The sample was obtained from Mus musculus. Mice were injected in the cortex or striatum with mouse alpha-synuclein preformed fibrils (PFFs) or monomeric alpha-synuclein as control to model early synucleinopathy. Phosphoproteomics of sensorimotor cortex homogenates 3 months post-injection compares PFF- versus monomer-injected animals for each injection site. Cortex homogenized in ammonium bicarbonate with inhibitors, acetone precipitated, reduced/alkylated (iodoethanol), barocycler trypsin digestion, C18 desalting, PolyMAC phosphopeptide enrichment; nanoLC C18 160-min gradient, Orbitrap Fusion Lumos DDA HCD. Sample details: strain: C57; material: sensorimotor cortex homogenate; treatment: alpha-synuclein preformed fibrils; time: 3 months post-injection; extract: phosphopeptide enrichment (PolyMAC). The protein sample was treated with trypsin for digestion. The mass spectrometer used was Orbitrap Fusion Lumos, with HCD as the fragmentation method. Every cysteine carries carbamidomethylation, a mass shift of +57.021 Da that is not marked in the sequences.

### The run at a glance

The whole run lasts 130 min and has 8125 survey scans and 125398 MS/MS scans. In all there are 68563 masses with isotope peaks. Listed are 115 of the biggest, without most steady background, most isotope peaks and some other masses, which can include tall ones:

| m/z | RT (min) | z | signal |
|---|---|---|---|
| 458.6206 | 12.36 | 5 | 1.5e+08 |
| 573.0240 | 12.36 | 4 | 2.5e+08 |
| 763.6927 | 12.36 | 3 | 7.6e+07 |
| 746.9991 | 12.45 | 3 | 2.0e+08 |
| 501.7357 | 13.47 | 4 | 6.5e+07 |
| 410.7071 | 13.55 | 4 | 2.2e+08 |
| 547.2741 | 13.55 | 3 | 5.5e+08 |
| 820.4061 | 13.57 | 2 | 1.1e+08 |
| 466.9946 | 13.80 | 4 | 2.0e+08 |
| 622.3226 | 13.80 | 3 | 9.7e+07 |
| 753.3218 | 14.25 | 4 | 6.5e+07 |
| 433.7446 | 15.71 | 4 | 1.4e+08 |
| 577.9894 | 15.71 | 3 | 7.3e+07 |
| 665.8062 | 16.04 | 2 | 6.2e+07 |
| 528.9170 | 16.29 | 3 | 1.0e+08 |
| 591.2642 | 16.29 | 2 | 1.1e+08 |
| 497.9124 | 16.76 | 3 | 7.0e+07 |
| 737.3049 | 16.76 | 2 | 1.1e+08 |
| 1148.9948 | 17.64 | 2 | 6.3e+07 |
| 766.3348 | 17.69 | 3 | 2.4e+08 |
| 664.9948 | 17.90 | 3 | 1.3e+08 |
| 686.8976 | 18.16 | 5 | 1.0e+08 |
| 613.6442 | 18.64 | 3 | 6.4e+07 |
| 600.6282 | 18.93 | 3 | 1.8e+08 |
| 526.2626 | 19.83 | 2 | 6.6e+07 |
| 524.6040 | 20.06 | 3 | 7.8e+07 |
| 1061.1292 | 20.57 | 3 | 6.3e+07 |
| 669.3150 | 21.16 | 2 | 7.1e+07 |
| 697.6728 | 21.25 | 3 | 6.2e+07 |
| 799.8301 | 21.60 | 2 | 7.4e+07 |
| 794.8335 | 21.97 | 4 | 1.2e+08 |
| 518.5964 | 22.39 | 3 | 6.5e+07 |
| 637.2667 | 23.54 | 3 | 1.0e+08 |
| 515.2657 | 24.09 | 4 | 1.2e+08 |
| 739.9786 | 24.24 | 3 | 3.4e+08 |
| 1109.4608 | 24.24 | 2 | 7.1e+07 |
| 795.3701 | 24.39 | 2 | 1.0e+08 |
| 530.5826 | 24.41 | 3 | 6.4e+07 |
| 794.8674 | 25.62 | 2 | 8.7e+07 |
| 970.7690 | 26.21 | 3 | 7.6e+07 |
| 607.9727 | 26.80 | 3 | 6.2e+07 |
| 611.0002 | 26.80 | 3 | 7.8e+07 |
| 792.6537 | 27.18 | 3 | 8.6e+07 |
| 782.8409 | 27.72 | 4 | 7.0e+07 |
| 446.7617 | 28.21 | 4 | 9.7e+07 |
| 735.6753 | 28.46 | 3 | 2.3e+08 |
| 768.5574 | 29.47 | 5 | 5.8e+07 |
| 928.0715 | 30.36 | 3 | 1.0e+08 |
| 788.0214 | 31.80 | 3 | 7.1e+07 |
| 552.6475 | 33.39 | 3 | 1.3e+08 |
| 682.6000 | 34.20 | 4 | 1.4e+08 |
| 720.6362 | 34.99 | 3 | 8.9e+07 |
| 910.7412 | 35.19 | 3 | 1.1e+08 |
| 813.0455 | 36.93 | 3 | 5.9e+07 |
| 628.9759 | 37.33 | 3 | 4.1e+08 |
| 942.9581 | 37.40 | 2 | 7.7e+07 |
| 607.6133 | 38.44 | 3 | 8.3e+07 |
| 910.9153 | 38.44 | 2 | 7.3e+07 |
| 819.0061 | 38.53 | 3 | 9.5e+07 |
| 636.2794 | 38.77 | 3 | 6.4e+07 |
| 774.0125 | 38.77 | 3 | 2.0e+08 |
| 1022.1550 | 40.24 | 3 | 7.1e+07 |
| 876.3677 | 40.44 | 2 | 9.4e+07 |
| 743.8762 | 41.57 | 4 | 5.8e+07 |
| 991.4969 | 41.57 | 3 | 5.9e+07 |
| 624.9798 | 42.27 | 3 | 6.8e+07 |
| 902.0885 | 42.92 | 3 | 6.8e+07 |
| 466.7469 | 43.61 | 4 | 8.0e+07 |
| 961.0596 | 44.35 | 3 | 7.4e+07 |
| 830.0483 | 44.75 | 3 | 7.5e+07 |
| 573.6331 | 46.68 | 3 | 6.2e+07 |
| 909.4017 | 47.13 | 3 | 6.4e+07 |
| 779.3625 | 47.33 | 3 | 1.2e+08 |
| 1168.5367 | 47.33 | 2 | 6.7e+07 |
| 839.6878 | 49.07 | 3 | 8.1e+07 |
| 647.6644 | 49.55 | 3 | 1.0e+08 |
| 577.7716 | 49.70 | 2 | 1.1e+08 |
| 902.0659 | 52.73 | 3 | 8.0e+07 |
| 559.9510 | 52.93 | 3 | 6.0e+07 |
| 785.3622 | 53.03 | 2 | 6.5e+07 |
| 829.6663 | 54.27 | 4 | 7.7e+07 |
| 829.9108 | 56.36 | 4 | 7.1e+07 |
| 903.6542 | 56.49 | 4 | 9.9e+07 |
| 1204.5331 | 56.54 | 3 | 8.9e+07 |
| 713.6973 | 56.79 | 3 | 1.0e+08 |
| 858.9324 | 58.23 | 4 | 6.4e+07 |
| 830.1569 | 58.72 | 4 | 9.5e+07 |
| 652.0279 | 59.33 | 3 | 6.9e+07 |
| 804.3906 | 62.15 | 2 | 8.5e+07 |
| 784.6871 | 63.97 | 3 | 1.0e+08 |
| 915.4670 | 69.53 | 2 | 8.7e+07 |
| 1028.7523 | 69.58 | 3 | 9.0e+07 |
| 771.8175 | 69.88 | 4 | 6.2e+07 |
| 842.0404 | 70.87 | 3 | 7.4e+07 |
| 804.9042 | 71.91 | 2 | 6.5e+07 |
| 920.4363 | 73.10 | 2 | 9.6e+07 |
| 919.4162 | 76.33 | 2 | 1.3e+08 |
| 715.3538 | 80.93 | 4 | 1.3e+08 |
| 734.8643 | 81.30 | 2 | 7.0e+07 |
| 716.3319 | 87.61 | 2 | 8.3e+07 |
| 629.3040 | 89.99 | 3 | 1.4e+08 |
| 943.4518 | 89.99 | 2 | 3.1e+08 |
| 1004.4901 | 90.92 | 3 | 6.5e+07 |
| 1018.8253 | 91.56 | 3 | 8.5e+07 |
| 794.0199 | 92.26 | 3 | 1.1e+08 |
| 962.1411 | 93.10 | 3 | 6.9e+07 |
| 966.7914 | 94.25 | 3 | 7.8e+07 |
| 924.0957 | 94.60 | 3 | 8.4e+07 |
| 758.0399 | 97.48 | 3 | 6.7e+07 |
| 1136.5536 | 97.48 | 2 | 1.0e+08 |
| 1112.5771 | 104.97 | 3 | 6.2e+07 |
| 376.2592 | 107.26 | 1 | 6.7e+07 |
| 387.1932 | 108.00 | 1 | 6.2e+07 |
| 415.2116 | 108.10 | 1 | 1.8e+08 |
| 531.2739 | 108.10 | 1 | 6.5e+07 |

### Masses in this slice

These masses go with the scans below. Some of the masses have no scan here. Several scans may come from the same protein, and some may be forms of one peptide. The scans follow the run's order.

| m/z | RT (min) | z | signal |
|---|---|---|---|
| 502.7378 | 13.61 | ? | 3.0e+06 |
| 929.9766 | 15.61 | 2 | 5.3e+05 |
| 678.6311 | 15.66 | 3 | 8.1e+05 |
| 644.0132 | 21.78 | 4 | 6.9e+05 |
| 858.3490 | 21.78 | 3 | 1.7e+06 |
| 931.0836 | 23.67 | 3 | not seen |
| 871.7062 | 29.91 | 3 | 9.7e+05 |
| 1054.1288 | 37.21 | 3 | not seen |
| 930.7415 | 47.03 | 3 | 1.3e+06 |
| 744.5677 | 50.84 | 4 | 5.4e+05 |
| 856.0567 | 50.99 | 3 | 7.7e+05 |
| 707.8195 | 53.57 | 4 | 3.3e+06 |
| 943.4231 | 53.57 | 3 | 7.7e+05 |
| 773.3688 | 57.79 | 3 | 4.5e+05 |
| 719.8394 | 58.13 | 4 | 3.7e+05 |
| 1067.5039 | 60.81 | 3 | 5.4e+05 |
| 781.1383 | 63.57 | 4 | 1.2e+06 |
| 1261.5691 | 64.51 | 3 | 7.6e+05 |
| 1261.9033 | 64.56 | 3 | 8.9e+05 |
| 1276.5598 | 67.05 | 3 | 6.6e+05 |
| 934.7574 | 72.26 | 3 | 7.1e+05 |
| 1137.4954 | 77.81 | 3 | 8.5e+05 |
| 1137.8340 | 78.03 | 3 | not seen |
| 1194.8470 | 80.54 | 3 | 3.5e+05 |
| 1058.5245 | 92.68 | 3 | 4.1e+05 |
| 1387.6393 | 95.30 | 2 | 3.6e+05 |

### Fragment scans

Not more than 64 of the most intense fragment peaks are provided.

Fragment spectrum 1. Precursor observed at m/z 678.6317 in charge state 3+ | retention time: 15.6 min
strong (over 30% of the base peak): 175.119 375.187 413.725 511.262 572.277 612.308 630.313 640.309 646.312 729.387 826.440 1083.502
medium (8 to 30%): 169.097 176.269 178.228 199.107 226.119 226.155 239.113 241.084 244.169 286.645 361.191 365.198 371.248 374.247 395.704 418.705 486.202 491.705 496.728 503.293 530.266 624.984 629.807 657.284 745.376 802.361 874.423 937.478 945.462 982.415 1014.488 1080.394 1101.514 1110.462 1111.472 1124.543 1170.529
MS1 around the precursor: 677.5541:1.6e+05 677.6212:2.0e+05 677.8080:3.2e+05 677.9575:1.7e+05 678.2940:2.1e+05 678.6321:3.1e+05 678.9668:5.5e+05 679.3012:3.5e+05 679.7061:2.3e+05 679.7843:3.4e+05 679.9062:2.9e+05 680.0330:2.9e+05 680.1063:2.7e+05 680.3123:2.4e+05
Peak annotations: 175.12: y1, 374.25: y3, 503.29: y4, 729.39: y6, 365.20: y6++, 826.44: y7, 413.73: y7++, 1080.39: b9, 937.48: y8-NH3, 982.42: b9-H3PO4, 1110.46: b10-H3PO4, 1111.47: b10-H3PO4 M+1
Interpretation: VPTQQS[Phospho]EDDQPPEEAKR (prob. 50%); alternatively VPT[Phospho]QQSEDDQPPEEAKR (prob. 35%)
Protein: 480-kDa ankyrinG (Ank3, W6PPR4)

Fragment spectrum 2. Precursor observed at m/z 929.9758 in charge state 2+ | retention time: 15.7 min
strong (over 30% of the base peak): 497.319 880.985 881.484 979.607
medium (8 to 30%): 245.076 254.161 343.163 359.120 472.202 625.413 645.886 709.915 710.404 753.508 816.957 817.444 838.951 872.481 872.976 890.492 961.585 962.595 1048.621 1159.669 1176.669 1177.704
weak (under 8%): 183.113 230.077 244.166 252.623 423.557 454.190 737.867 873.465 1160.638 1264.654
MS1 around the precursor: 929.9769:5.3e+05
Peak annotations: 244.17: y2, 497.32: y4, 625.41: y5, 753.51: y6, 979.61: y8, 343.16: b3, 472.20: b4, 961.59: y8-H2O, 1048.62: y9-H3PO4, 1176.67: y10-H3PO4, 709.92: y12-H3PO4++, 454.19: b4-H2O, 1264.65: b11-H3PO4, 880.99: p-H3PO4++, 230.08: int. ND, 245.08: int. DE, 254.16: int. PR, 359.12: int. NDE, 881.48: p-H3PO4++ M+1, 962.60: y8-H2O M+1
Interpretation: LNDELQS[Phospho]PEKKPRPK (prob. 99%)
Protein: 480-kDa ankyrinG (Ank3, W6PPR4)

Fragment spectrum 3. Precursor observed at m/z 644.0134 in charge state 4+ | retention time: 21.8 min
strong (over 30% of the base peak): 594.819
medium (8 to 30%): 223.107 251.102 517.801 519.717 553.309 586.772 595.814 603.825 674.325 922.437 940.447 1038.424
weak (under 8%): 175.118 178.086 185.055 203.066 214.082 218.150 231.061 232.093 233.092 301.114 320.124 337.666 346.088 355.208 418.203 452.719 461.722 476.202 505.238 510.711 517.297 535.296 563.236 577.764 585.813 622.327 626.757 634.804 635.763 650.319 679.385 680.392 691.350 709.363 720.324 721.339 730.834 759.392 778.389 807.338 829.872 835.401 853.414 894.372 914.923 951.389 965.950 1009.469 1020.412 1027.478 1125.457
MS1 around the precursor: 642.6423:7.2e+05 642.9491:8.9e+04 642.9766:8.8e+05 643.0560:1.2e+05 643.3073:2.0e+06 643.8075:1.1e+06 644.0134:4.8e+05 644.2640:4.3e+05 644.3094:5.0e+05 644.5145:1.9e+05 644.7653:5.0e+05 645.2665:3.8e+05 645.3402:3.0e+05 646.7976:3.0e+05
Peak annotations: 759.39: y6, 730.83: y12++, 231.06: b2, 346.09: b3, 1020.41: b18++, 829.87: y14-H3PO4++, 914.92: y16-H3PO4++, 203.07: a2
Interpretation: DDDAETGLT[Phospho]DGEEKEEPKEEEK (prob. 90%)
Protein: Synaptotagmin-1 (Syt1, P46096)

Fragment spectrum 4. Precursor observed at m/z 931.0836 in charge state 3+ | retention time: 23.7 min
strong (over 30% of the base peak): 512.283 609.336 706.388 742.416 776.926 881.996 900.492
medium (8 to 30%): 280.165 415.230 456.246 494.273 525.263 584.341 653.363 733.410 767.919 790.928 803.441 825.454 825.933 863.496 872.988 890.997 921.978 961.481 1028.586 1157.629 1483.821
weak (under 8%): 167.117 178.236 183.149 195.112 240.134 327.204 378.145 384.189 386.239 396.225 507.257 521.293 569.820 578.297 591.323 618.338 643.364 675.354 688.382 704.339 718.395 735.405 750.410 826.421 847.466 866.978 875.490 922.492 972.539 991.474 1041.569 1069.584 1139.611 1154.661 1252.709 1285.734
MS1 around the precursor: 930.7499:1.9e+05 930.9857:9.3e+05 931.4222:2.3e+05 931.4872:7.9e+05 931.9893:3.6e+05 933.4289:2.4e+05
Peak annotations: none
Interpretation: none found

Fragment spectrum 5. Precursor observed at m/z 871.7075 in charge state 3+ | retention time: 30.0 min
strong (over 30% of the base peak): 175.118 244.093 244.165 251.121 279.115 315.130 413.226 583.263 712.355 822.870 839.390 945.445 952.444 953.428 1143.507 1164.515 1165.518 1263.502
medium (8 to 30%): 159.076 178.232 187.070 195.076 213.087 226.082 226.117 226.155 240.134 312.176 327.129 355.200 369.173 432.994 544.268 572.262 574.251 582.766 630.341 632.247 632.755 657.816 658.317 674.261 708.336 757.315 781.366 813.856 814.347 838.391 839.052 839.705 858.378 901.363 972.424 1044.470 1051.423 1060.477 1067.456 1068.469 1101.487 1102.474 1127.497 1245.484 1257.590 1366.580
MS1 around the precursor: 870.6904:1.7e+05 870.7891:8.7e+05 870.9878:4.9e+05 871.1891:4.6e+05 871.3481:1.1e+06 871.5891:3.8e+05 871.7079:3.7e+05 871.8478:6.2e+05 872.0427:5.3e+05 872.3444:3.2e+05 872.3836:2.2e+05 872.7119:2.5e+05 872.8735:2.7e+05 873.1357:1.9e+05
Peak annotations: 244.17: y2, 630.34: y5, 945.45: y8, 1060.48: y9, 244.09: b2, 315.13: b3, 972.42: b9, 226.16: y2-H2O, 355.20: y3-H2O, 1143.51: y10-H3PO4, 572.26: y10-H3PO4++, 1044.47: y19-H3PO4++, 226.08: b2-H2O, 839.05: p-H3PO4+++, 839.39: p-H3PO4+++ M+1
Interpretation: DQALKDDDAETGLT[Phospho]DGEEKEEPK (prob. 95%)
Protein: Synaptotagmin-1 (Syt1, P46096)

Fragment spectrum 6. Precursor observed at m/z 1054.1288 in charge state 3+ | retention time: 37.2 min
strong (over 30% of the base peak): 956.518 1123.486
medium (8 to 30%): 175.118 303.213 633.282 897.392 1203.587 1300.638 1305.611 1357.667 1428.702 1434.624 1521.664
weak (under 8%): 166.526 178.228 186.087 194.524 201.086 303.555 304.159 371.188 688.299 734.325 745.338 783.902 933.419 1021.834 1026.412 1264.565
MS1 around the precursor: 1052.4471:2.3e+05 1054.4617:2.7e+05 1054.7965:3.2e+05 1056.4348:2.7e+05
Peak annotations: 175.12: y1, 303.21: y2, 1203.59: y11, 1300.64: y12, 1357.67: y13, 1428.70: y14, 371.19: int. ELQ
Interpretation: LDVSHS[Phospho]DTEESVTDHAGPPSSELQGSDKR (prob. 15%); alternatively LDVS[Phospho]HSDTEESVTDHAGPPSSELQGSDKR (prob. 15%); alternatively LDVSHSDTEES[Phospho]VTDHAGPPSSELQGSDKR (prob. 15%); alternatively LDVSHSDTEESVT[Phospho]DHAGPPSSELQGSDKR (prob. 10%); alternatively something else (prob. 45%)
Protein: 480-kDa ankyrinG (Ank3, W6PPR4), if the peptide is right

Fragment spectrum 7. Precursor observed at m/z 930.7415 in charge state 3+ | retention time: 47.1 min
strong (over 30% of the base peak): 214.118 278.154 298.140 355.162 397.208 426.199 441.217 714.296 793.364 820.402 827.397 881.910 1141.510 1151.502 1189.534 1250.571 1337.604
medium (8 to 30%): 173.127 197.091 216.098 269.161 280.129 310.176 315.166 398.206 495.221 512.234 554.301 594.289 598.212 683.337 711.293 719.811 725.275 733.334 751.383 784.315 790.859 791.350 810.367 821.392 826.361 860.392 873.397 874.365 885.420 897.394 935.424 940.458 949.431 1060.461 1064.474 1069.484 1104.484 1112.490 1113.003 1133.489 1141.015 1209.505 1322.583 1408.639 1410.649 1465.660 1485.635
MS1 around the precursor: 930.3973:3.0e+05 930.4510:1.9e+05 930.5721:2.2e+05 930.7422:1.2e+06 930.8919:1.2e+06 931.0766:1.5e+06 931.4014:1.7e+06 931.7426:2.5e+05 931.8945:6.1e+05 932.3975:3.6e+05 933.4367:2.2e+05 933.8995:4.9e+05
Peak annotations: 310.18: y2, 397.21: y3, 512.23: y4, 714.30: y6, 940.46: y8, 827.40: y15++, 949.43: y17++, 214.12: b2, 315.17: b3, 1069.48: y19-NH3++, 1112.49: y20-H3PO4++, 1141.02: y21-H3PO4++, 1189.53: y22-H3PO4++, 197.09: b2-NH3, 298.14: b3-NH3, 1141.51: y21-H3PO4++ M+1
Interpretation: VNTPGS[Phospho]QEEDSRPSSAQLLSDDSYK (prob. 90%); alternatively VNTPGSQEEDSRPSS[Phospho]AQLLSDDSYK (prob. 5%)
Protein: 480-kDa ankyrinG (Ank3, W6PPR4)

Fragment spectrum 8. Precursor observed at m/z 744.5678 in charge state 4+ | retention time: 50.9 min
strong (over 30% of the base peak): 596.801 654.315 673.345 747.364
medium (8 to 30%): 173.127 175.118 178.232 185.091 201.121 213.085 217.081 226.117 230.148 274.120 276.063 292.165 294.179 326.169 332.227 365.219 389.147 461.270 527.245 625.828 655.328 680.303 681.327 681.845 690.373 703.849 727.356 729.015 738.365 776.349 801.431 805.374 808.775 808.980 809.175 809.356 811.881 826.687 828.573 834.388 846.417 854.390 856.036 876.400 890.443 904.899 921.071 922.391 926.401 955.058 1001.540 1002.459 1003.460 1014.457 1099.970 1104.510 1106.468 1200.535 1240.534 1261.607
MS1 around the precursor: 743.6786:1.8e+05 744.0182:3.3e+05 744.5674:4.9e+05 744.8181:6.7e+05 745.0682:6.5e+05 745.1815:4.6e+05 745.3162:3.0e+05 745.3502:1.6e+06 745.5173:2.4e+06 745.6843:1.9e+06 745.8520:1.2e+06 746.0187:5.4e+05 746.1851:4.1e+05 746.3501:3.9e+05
Peak annotations: 294.18: y2, 365.22: y3, 596.80: y12++, 654.32: y13++, 703.85: y14++, 747.36: y15++, 811.88: y16++, 876.40: y17++, 274.12: b2, 389.15: b3, 680.30: b5, 738.37: y15-H2O++
Interpretation: ICDYKS[Phospho]FDDEESVDGNRPSSAASAFK (prob. 80%); alternatively ICDY[Phospho]KSFDDEESVDGNRPSSAASAFK (prob. 10%)
Protein: CLIP-associating protein 2 (Clasp2, Q8BRT1)

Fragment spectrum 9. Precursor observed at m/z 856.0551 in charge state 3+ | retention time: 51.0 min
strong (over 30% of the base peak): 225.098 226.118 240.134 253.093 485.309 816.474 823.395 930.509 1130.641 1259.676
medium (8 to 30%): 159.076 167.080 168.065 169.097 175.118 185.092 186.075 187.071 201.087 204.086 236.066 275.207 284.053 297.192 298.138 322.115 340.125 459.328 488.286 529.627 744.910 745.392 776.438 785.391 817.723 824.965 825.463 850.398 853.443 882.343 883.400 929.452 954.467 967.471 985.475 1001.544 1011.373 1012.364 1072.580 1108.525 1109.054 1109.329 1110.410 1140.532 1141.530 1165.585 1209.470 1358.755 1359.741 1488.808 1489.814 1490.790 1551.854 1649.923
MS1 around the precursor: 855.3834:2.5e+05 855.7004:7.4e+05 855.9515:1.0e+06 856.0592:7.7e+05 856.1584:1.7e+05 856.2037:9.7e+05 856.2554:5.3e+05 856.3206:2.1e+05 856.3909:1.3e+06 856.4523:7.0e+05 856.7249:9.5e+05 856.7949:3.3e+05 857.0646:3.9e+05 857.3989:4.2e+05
Peak annotations: 275.21: y2, 459.33: y4, 816.47: y7, 1130.64: y10, 1259.68: y11, 1358.76: y12, 253.09: b2, 340.13: b3, 322.12: b3-H2O, 1011.37: b9-H3PO4, 225.10: a2, 823.40: p-H3PO4+++
Interpretation: DHSSQS[Phospho]EEEVVEGEKEVEALKK (prob. 40%); alternatively DHSS[Phospho]QSEEEVVEGEKEVEALKK (prob. 40%); alternatively DHS[Phospho]SQSEEEVVEGEKEVEALKK (prob. 10%)
Protein: BCL2/adenovirus E1B 19 kDa protein-interacting protein 3-like (Bnip3l, Q9Z2F7)

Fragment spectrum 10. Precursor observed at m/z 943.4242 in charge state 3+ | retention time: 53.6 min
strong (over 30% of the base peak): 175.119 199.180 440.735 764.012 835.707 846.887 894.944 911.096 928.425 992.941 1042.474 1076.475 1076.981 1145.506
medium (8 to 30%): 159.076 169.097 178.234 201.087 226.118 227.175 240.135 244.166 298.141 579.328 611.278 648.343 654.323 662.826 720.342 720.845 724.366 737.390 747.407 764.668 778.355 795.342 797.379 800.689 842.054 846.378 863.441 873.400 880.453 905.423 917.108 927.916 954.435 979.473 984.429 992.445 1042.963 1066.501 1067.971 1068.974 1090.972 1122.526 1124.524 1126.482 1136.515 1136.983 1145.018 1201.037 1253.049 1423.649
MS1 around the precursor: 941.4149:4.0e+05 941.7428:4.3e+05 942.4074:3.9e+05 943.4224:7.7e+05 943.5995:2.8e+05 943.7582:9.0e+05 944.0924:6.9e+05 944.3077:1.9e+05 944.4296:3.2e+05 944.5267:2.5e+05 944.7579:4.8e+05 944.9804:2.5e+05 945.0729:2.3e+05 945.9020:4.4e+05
Peak annotations: 175.12: y1, 611.28: y5, 880.45: y7, 440.74: y7++, 662.83: y11++, 720.34: y12++, 846.38: y14++, 927.92: y15++, 992.45: y16++, 227.18: b2, 579.33: b5, 863.44: y7-NH3, 654.32: y11-NH3++, 1076.48: y18-H3PO4++, 1145.02: y19-H3PO4++, 648.34: b6-H3PO4, 747.41: b7-H3PO4, 199.18: a2, 846.89: y14++ M+1, 928.43: y15++ M+1, 992.94: y16++ M+1
Interpretation: LLSQHS[Phospho]VEYHDDELSDLRGESYR (prob. 99%)
Protein: 480-kDa ankyrinG (Ank3, W6PPR4)

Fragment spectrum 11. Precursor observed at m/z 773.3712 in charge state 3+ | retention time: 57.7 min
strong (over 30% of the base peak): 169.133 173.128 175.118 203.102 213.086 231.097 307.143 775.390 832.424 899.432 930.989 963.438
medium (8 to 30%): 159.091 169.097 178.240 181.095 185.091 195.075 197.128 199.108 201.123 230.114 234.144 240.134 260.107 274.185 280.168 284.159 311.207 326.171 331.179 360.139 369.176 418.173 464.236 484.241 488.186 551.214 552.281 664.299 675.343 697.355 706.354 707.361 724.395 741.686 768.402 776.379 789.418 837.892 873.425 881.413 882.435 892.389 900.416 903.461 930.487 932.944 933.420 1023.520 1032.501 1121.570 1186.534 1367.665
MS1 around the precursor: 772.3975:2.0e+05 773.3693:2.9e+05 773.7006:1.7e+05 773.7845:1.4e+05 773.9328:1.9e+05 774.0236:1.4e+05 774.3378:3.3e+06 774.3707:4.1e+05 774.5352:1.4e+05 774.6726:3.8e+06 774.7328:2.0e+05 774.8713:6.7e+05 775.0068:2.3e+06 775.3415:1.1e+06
Peak annotations: 234.14: y2, 464.24: y4, 706.35: y6, 837.89: y14++, 881.41: y15++, 231.10: b2, 360.14: b3, 775.39: y7-H3PO4, 903.46: y8-H3PO4, 832.42: y15-H3PO4++, 930.49: y17-H3PO4++, 213.09: b2-H2O, 203.10: a2, 284.16: int. PVS, 326.17: int. EPV, 707.36: y6 M+1, 930.99: y17-H3PO4++ M+1
Interpretation: TEEPVSPLTAYQKS[Phospho]LEETSK as its M+1 isotope (prob. 75%); alternatively something else (prob. 25%)
Protein: 480-kDa ankyrinG (Ank3, W6PPR4), if the peptide is right

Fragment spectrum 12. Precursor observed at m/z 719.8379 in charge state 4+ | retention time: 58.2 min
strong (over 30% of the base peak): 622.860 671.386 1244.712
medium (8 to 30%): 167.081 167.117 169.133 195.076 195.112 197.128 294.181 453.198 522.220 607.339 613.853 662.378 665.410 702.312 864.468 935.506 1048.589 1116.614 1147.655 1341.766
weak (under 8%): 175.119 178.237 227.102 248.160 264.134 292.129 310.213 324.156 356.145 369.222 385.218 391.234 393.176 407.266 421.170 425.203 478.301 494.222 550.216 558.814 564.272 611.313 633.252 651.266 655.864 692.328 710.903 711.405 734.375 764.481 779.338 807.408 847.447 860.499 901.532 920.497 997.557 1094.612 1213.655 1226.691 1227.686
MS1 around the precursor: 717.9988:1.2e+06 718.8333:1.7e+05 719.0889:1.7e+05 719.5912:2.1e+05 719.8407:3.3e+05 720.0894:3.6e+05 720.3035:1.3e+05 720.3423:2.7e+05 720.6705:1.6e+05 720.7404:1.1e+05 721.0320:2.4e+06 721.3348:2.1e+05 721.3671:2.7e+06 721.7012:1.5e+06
Peak annotations: none
Interpretation: unidentified

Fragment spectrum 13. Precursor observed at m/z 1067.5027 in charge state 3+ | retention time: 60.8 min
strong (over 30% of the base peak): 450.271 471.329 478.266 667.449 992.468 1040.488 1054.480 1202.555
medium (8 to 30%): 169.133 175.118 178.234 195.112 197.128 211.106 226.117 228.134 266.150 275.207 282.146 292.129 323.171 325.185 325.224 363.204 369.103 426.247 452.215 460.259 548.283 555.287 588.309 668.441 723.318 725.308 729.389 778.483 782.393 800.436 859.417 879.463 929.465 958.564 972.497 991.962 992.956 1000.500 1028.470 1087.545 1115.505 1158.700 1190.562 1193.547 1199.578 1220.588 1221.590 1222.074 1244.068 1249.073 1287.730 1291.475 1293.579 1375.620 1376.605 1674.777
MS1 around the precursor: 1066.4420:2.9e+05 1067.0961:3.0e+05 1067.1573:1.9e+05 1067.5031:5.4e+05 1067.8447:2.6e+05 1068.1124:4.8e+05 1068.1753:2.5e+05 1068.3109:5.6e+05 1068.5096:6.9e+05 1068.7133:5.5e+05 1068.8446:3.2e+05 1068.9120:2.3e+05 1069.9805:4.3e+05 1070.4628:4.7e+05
Peak annotations: 275.21: y2, 471.33: y4, 667.45: y6, 958.56: y8, 1287.73: y11, 228.13: b2, 325.19: b3, 778.48: y7-NH3, 1199.58: y23-H3PO4++, 211.11: b2-NH3, 588.31: b6-H2O, 226.12: int. PGA, 282.15: int. PPS, 323.17: int. QPP, 325.22: int. PVK, 452.22: int. PPGAE, 478.27: int. PPSPV
Interpretation: VQPPSPVPPGAEASDSS[Phospho]DDESLYQPVPVKK (prob. 30%); alternatively VQPPSPVPPGAEASDS[Phospho]SDDESLYQPVPVKK (prob. 25%); alternatively VQPPSPVPPGAEAS[Phospho]DSSDDESLYQPVPVKK (prob. 25%); alternatively VQPPS[Phospho]PVPPGAEASDSSDDESLYQPVPVKK (prob. 10%)
Protein: 480-kDa ankyrinG (Ank3, W6PPR4)

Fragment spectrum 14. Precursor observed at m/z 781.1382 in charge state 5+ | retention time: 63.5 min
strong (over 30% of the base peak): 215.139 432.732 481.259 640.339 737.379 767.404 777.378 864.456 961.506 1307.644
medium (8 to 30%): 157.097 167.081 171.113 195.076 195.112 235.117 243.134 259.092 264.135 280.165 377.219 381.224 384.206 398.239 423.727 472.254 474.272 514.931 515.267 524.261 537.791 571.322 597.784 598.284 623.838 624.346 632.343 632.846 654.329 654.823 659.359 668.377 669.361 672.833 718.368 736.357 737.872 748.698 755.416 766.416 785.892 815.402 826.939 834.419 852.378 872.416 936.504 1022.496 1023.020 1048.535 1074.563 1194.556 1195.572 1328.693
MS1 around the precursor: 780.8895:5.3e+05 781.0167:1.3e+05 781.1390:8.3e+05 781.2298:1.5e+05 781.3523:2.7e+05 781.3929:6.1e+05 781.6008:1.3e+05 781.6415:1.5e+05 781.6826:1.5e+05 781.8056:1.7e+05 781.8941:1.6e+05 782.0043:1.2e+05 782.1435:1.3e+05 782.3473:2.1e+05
Peak annotations: none
Interpretation: unassigned

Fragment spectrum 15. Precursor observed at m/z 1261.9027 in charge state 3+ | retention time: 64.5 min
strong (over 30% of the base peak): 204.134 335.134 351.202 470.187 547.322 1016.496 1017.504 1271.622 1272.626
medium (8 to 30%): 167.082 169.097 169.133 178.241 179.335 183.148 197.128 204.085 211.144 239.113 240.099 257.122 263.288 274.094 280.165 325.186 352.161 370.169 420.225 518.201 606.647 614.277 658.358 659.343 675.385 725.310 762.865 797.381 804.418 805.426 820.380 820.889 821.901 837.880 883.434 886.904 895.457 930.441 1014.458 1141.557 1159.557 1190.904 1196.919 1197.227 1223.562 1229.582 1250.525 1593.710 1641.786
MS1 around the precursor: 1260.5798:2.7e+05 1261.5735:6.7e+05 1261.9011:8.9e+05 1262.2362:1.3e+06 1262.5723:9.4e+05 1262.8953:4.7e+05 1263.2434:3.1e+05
Peak annotations: 204.13: y2, 351.20: y3, 547.32: y5, 675.39: y6, 804.42: y7, 1016.50: y9, 1271.62: y12, 820.89: y16++, 658.36: y6-NH3, 325.19: int. QPV, 370.17: int. PGSQ, 470.19: int. PDEQ, 805.43: y7 M+1, 1017.50: y9 M+1, 1272.63: y12 M+1
Interpretation: EGS[Phospho]PLKEESLAREDS[Phospho]PLGSPGSQPGTPDEQPVFGK as its M+1 isotope (prob. 25%); alternatively EGS[Phospho]PLKEESLAREDSPLGS[Phospho]PGSQPGTPDEQPVFGK as its M+1 isotope (prob. 15%); alternatively EGS[Phospho]PLKEES[Phospho]LAREDSPLGSPGSQPGTPDEQPVFGK as its M+1 isotope (prob. 5%); alternatively EGSPLKEESLAREDS[Phospho]PLGS[Phospho]PGSQPGTPDEQPVFGK as its M+1 isotope (prob. 5%); alternatively something else (prob. 50%)
Protein: Ermin (Ermn, Q5EBJ4), if the peptide is right

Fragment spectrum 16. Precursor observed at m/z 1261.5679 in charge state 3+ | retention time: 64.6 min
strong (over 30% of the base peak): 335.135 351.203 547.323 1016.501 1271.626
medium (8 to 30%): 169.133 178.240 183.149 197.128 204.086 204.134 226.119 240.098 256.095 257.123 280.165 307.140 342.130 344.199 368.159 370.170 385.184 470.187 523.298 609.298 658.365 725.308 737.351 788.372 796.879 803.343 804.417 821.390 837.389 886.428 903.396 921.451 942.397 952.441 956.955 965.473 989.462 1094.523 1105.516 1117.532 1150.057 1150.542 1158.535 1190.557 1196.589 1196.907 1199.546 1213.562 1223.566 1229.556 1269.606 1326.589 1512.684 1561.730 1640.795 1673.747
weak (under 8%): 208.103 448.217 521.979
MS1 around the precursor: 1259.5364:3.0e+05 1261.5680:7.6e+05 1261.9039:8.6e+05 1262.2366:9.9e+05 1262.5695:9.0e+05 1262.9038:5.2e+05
Peak annotations: 204.13: y2, 351.20: y3, 547.32: y5, 804.42: y7, 1016.50: y9, 1117.53: y10, 1271.63: y12, 1640.80: y16, 989.46: y19++, 1199.55: y33+++, 903.40: b16++, 658.37: y6-NH3, 256.10: b3-H3PO4, 803.34: b7-H2O, 342.13: int. PDE, 344.20: int. PVF, 370.17: int. PGSQ, 470.19: int. PDEQ
Interpretation: EGS[Phospho]PLKEESLAREDSPLGS[Phospho]PGSQPGTPDEQPVFGK (prob. 50%); alternatively EGS[Phospho]PLKEESLAREDS[Phospho]PLGSPGSQPGTPDEQPVFGK (prob. 25%); alternatively EGSPLKEESLAREDS[Phospho]PLGS[Phospho]PGSQPGTPDEQPVFGK (prob. 5%); alternatively EGS[Phospho]PLKEES[Phospho]LAREDSPLGSPGSQPGTPDEQPVFGK (prob. 5%); alternatively something else (prob. 15%)
Protein: Ermin (Ermn, Q5EBJ4)

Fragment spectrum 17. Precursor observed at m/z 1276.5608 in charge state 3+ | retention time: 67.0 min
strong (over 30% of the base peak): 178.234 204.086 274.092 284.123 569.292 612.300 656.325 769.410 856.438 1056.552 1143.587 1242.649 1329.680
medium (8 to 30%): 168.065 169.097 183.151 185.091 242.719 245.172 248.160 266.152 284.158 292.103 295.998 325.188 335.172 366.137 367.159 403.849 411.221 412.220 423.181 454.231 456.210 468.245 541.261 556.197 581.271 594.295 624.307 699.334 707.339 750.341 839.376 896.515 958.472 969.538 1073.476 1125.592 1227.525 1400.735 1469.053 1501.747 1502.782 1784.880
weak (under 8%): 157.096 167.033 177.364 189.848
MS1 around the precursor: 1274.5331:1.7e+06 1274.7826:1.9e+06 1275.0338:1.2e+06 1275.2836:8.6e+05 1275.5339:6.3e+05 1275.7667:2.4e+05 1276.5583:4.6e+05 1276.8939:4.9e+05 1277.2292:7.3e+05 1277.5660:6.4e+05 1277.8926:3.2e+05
Peak annotations: 248.16: y2, 411.22: y3, 468.25: y4, 569.29: y5, 656.33: y6, 769.41: y7, 856.44: y8, 969.54: y9, 1056.55: y10, 1143.59: y11, 1242.65: y12, 1329.68: y13, 1400.74: y14, 1501.75: y15, 1784.88: y18, 185.09: b2, 284.16: b3, 412.22: b4, 541.26: b5, 612.30: b6, 699.33: b7, 1073.48: b11, 1125.59: y11-H2O, 266.15: b3-H2O, 594.30: b6-H2O, 839.38: b9-H2O, 157.10: a2, 169.10: int. PA, 284.12: int. DPA, 325.19: int. PVQ, 454.23: int. PVQE, 456.21: int. PADTA
Interpretation: SPVQEASSATDTDTNS[Phospho]QEDPADTASVSSLSLSTGYTK (prob. 45%); alternatively SPVQEASSATDTDT[Phospho]NSQEDPADTASVSSLSLSTGYTK (prob. 25%); alternatively SPVQEASSATDT[Phospho]DTNSQEDPADTASVSSLSLSTGYTK (prob. 15%)
Protein: Protein FAM91A1 (Fam91a1, Q3UVG3)

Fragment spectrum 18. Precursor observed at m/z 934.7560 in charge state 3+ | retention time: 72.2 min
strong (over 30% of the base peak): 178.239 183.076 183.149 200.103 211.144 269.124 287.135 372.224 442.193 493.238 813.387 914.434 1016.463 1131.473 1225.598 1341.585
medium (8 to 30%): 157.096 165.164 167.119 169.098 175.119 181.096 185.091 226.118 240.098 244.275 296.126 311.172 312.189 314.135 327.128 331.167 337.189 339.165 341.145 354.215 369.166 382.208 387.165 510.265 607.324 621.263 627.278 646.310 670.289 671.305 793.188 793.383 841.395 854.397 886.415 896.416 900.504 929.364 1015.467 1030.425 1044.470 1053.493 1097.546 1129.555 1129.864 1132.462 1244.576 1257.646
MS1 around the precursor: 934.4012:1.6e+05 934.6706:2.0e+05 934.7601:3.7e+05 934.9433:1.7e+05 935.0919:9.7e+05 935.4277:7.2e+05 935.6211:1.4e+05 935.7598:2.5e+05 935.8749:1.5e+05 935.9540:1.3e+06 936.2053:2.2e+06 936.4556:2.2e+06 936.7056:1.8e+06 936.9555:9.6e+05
Peak annotations: 372.22: y3, 929.36: y8, 1030.43: y9, 1131.47: y10, 1341.59: y12, 671.31: y12++, 200.10: b2, 287.14: b3, 841.40: b8, 354.22: y3-H2O, 183.08: b2-NH3, 269.12: b3-H2O, 382.21: b4-H2O, 296.13: int. PSE-H2O, 312.19: int. PLT, 314.14: int. PSE, 442.19: int. PSEQ, 670.29: int. PSEQPM
Interpretation: AQSLPSEQPMGTFSPLTTSDTSS[Phospho]PQK (prob. 65%); alternatively AQSLPSEQPMGTFSPLTTSDTS[Phospho]SPQK (prob. 15%); alternatively AQSLPSEQPMGTFSPLTTSDT[Phospho]SSPQK (prob. 10%); alternatively something else (prob. 10%)
Protein: Serine/threonine-protein kinase PAK 6 (Pak6, Q3ULB5)

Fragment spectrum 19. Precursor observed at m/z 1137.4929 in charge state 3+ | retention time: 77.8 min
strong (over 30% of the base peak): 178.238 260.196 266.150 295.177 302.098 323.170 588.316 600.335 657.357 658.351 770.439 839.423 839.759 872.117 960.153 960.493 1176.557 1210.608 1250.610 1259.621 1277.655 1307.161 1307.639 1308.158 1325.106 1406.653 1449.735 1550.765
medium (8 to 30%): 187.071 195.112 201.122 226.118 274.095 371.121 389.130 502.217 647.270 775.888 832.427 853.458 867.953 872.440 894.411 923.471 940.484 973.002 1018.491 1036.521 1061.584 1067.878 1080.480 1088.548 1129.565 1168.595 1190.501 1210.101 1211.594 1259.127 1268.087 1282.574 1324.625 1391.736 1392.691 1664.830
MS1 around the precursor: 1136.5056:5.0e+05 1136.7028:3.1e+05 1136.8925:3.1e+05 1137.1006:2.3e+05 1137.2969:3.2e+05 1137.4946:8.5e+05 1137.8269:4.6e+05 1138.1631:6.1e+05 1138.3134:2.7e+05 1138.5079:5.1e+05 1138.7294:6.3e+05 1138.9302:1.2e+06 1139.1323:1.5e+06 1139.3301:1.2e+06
Peak annotations: 260.20: y2, 600.34: y5, 657.36: y6, 770.44: y7, 1061.58: y9, 1277.66: y11, 1392.69: y12, 1449.74: y13, 1550.77: y14, 775.89: y14++, 832.43: y15++, 867.95: y16++, 1018.49: y19++, 201.12: b2, 502.22: b5, 1268.09: y24-H3PO4++, 1324.63: y25-H3PO4++, 647.27: b6-H2O, 1190.50: b23-H3PO4++, 302.10: int. DGE, 389.13: int. SDGE
Interpretation: LSDGEYIS[Phospho]DGEEGEDAITGDTDKYLGPQDLK (prob. 98%)
Protein: 480-kDa ankyrinG (Ank3, W6PPR4)

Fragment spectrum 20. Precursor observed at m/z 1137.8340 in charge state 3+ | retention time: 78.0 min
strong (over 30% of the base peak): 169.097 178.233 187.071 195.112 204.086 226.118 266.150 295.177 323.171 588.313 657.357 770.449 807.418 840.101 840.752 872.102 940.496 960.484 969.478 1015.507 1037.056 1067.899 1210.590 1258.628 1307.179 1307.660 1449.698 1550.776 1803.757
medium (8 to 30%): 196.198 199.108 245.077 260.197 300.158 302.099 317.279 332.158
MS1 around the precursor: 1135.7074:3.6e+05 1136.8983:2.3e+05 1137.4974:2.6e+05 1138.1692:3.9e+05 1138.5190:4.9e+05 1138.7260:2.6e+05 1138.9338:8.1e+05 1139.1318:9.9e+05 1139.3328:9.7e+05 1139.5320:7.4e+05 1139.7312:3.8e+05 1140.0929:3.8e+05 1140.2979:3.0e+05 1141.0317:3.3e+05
Peak annotations: 260.20: y2, 657.36: y6, 770.45: y7, 1449.70: y13, 1550.78: y14
Interpretation: LSDGEYIS[Phospho]DGEEGEDAITGDTDKYLGPQDLK as its M+1 isotope (prob. 25%); alternatively LSDGEY[Phospho]ISDGEEGEDAITGDTDKYLGPQDLK as its M+1 isotope (prob. 20%); alternatively LS[Phospho]DGEYISDGEEGEDAITGDTDKYLGPQDLK as its M+1 isotope (prob. 10%); alternatively something else (prob. 45%)
Protein: 480-kDa ankyrinG (Ank3, W6PPR4), if the peptide is right

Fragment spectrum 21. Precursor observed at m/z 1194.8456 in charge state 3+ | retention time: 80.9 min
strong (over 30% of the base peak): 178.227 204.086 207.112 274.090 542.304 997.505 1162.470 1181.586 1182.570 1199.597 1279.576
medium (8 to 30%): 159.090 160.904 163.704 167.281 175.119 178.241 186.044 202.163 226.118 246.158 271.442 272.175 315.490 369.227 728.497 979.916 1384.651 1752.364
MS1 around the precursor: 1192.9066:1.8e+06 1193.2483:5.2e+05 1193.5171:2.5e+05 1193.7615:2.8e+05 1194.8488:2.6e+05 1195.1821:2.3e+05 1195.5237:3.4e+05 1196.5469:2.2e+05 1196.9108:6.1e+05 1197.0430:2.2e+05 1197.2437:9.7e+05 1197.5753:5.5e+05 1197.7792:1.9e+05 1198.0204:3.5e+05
Peak annotations: 175.12: y1, 246.16: y2, 542.30: y5, 1279.58: y12, 979.92: b17++, 997.51: y10-H3PO4, 1181.59: y12-H3PO4, 207.11: a2, 159.09: immonium W
Interpretation: SFADENNVFHDPVDGWQNETPSGSLES[Phospho]PAQAR as its M+1 isotope (prob. 55%); alternatively something else (prob. 45%)
Protein: 480-kDa ankyrinG (Ank3, W6PPR4), if the peptide is right

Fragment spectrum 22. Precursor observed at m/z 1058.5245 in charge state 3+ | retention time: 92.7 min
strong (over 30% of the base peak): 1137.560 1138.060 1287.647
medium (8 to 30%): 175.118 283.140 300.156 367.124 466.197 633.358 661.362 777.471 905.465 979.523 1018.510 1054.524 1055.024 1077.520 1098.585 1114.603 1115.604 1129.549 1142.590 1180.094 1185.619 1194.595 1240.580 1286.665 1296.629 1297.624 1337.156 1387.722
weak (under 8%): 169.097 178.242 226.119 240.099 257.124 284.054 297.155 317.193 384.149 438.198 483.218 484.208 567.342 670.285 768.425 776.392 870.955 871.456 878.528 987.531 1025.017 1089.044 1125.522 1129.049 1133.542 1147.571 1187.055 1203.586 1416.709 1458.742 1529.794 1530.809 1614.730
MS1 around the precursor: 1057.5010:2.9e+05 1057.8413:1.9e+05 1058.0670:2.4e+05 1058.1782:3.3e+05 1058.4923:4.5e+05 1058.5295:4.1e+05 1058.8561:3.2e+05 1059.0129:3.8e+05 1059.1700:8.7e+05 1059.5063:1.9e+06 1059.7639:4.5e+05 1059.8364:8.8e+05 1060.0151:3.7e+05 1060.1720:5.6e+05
Peak annotations: 175.12: y1, 317.19: y3, 567.34: y5, 777.47: y7, 878.53: y8, 1098.59: y10, 1185.62: y11, 1286.67: y12, 1387.72: y13, 1458.74: y14, 1529.79: y15, 870.96: y17++, 1203.59: y23++, 300.16: b3, 768.43: b7, 905.47: y18-H3PO4++, 257.12: int. QGA, 283.14: int. PNA, 871.46: y17++ M+1, 1530.81: y15 M+1
Interpretation: ADIVQQLLQ[Deamidated]QGAS[Phospho]PNAATTSGYTPLHLAAR (prob. 35%); alternatively ADIVQQLLQQ[Deamidated]GAS[Phospho]PNAATTSGYTPLHLAAR (prob. 35%); alternatively ADIVQQLLQQGAS[Phospho]PNAATTSGYTPLHLAAR as its M+1 isotope (prob. 10%); alternatively something else (prob. 20%)
Protein: 480-kDa ankyrinG (Ank3, W6PPR4)

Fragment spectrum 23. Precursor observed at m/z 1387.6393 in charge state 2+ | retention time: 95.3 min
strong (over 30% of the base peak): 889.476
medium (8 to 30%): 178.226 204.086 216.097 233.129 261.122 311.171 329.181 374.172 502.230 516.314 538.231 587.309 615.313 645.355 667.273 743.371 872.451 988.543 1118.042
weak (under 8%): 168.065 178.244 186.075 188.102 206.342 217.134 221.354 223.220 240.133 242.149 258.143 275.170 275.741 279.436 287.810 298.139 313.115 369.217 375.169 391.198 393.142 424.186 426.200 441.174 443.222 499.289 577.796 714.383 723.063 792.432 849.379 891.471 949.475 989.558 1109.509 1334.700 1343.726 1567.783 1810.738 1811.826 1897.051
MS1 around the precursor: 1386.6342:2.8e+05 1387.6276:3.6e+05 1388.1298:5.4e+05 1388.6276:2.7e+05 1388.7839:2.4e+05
Peak annotations: 275.17: y2, 516.31: y4, 645.36: y5, 889.48: y7, 988.54: y8, 216.10: b2, 329.18: b3, 443.22: b4, 258.14: y2-NH3, 499.29: y4-NH3, 872.45: y7-NH3, 1567.78: y13-H3PO4, 311.17: b3-H2O, 426.20: b4-NH3, 849.38: b7-NH3, 188.10: a2, 233.13: int. PY-CO, 242.15: int. QI, 261.12: int. PY, 374.17: int. PFE, 424.19: int. PYY, 441.17: int. YYN, 502.23: int. PFEQ, 538.23: int. NPYY, 615.31: int. PFEQI, 667.27: int. PYYNE, 743.37: int. PFEQIQ
Interpretation: NTLNPYYNESFS[Phospho]FEVPFEQIQK (prob. 55%); alternatively NTLNPYYNES[Phospho]FSFEVPFEQIQK (prob. 35%); alternatively something else (prob. 10%)
Protein: Synaptotagmin-1 (Syt1, P46096)

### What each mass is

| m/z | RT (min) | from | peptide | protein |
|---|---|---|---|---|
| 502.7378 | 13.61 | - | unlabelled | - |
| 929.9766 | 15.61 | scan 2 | LNDELQS[Phospho]PEKKPRPK | Ank3 |
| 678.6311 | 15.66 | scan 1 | VPTQQS[Phospho]EDDQPPEEAKR (site uncertain) | Ank3 |
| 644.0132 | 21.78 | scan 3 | DDDAETGLT[Phospho]DGEEKEEPKEEEK | Syt1 |
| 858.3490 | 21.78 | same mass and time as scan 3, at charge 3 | DDDAETGLT[Phospho]DGEEKEEPKEEEK | Syt1 |
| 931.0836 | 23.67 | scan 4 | unlabelled | - |
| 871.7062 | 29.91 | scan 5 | DQALKDDDAETGLT[Phospho]DGEEKEEPK | Syt1 |
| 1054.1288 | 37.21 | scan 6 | LDVSHS[Phospho]DTEESVTDHAGPPSSELQGSDKR (only a guess) | Ank3, if the peptide is right |
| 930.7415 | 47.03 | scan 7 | VNTPGS[Phospho]QEEDSRPSSAQLLSDDSYK (site uncertain) | Ank3 |
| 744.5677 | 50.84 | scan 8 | ICDYKS[Phospho]FDDEESVDGNRPSSAASAFK (site uncertain) | Clasp2 |
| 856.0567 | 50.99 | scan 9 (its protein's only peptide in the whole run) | DHSSQS[Phospho]EEEVVEGEKEVEALKK (site uncertain) | Bnip3l (rests on one peptide) |
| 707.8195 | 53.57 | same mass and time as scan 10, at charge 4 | LLSQHS[Phospho]VEYHDDELSDLRGESYR | Ank3 |
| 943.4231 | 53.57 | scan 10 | LLSQHS[Phospho]VEYHDDELSDLRGESYR | Ank3 |
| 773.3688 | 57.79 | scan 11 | TEEPVSPLTAYQKS[Phospho]LEETSK as its M+1 isotope (uncertain) | Ank3, if the peptide is right |
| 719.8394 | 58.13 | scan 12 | unlabelled | - |
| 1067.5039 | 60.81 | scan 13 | VQPPSPVPPGAEASDSS[Phospho]DDESLYQPVPVKK (site uncertain) | Ank3 |
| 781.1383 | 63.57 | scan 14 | unlabelled | - |
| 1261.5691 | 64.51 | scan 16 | EGS[Phospho]PLKEESLAREDSPLGS[Phospho]PGSQPGTPDEQPVFGK (site uncertain) | Ermn |
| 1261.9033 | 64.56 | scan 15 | EGS[Phospho]PLKEESLAREDS[Phospho]PLGSPGSQPGTPDEQPVFGK as its M+1 isotope (only a guess) | Ermn, if the peptide is right |
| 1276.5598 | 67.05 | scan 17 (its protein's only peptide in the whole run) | SPVQEASSATDTDTNS[Phospho]QEDPADTASVSSLSLSTGYTK (site uncertain) | Fam91a1 (rests on one peptide) |
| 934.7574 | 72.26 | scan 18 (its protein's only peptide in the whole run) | AQSLPSEQPMGTFSPLTTSDTSS[Phospho]PQK (site uncertain) | Pak6 (rests on one peptide) |
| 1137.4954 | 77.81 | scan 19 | LSDGEYIS[Phospho]DGEEGEDAITGDTDKYLGPQDLK | Ank3 |
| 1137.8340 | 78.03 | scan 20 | LSDGEYIS[Phospho]DGEEGEDAITGDTDKYLGPQDLK as its M+1 isotope (only a guess) | Ank3, if the peptide is right |
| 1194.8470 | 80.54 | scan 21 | SFADENNVFHDPVDGWQNETPSGSLES[Phospho]PAQAR as its M+1 isotope (uncertain) | Ank3, if the peptide is right |
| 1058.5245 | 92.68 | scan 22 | ADIVQQLLQ[Deamidated]QGAS[Phospho]PNAATTSGYTPLHLAAR (uncertain) | Ank3 |
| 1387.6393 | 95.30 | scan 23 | NTLNPYYNESFS[Phospho]FEVPFEQIQK (site uncertain) | Syt1 |

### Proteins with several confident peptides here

- Scans 1, 2, 7, 10, 13, 19 and 22: 7 peptides of 480-kDa ankyrinG (Ank3, W6PPR4). These scans cover residues 512-541, 860-890, 2402-2426, 2430-2452, 2592-2606, 2667-2683 and 3276-3305 of its 4332 residues. Scans 6, 11, 20 and 21 may belong here too.
- Scans 3, 5 and 23: 3 peptides of Synaptotagmin-1 (Syt1, P46096). These scans cover residues 115-141 and 333-354 of its 421 residues.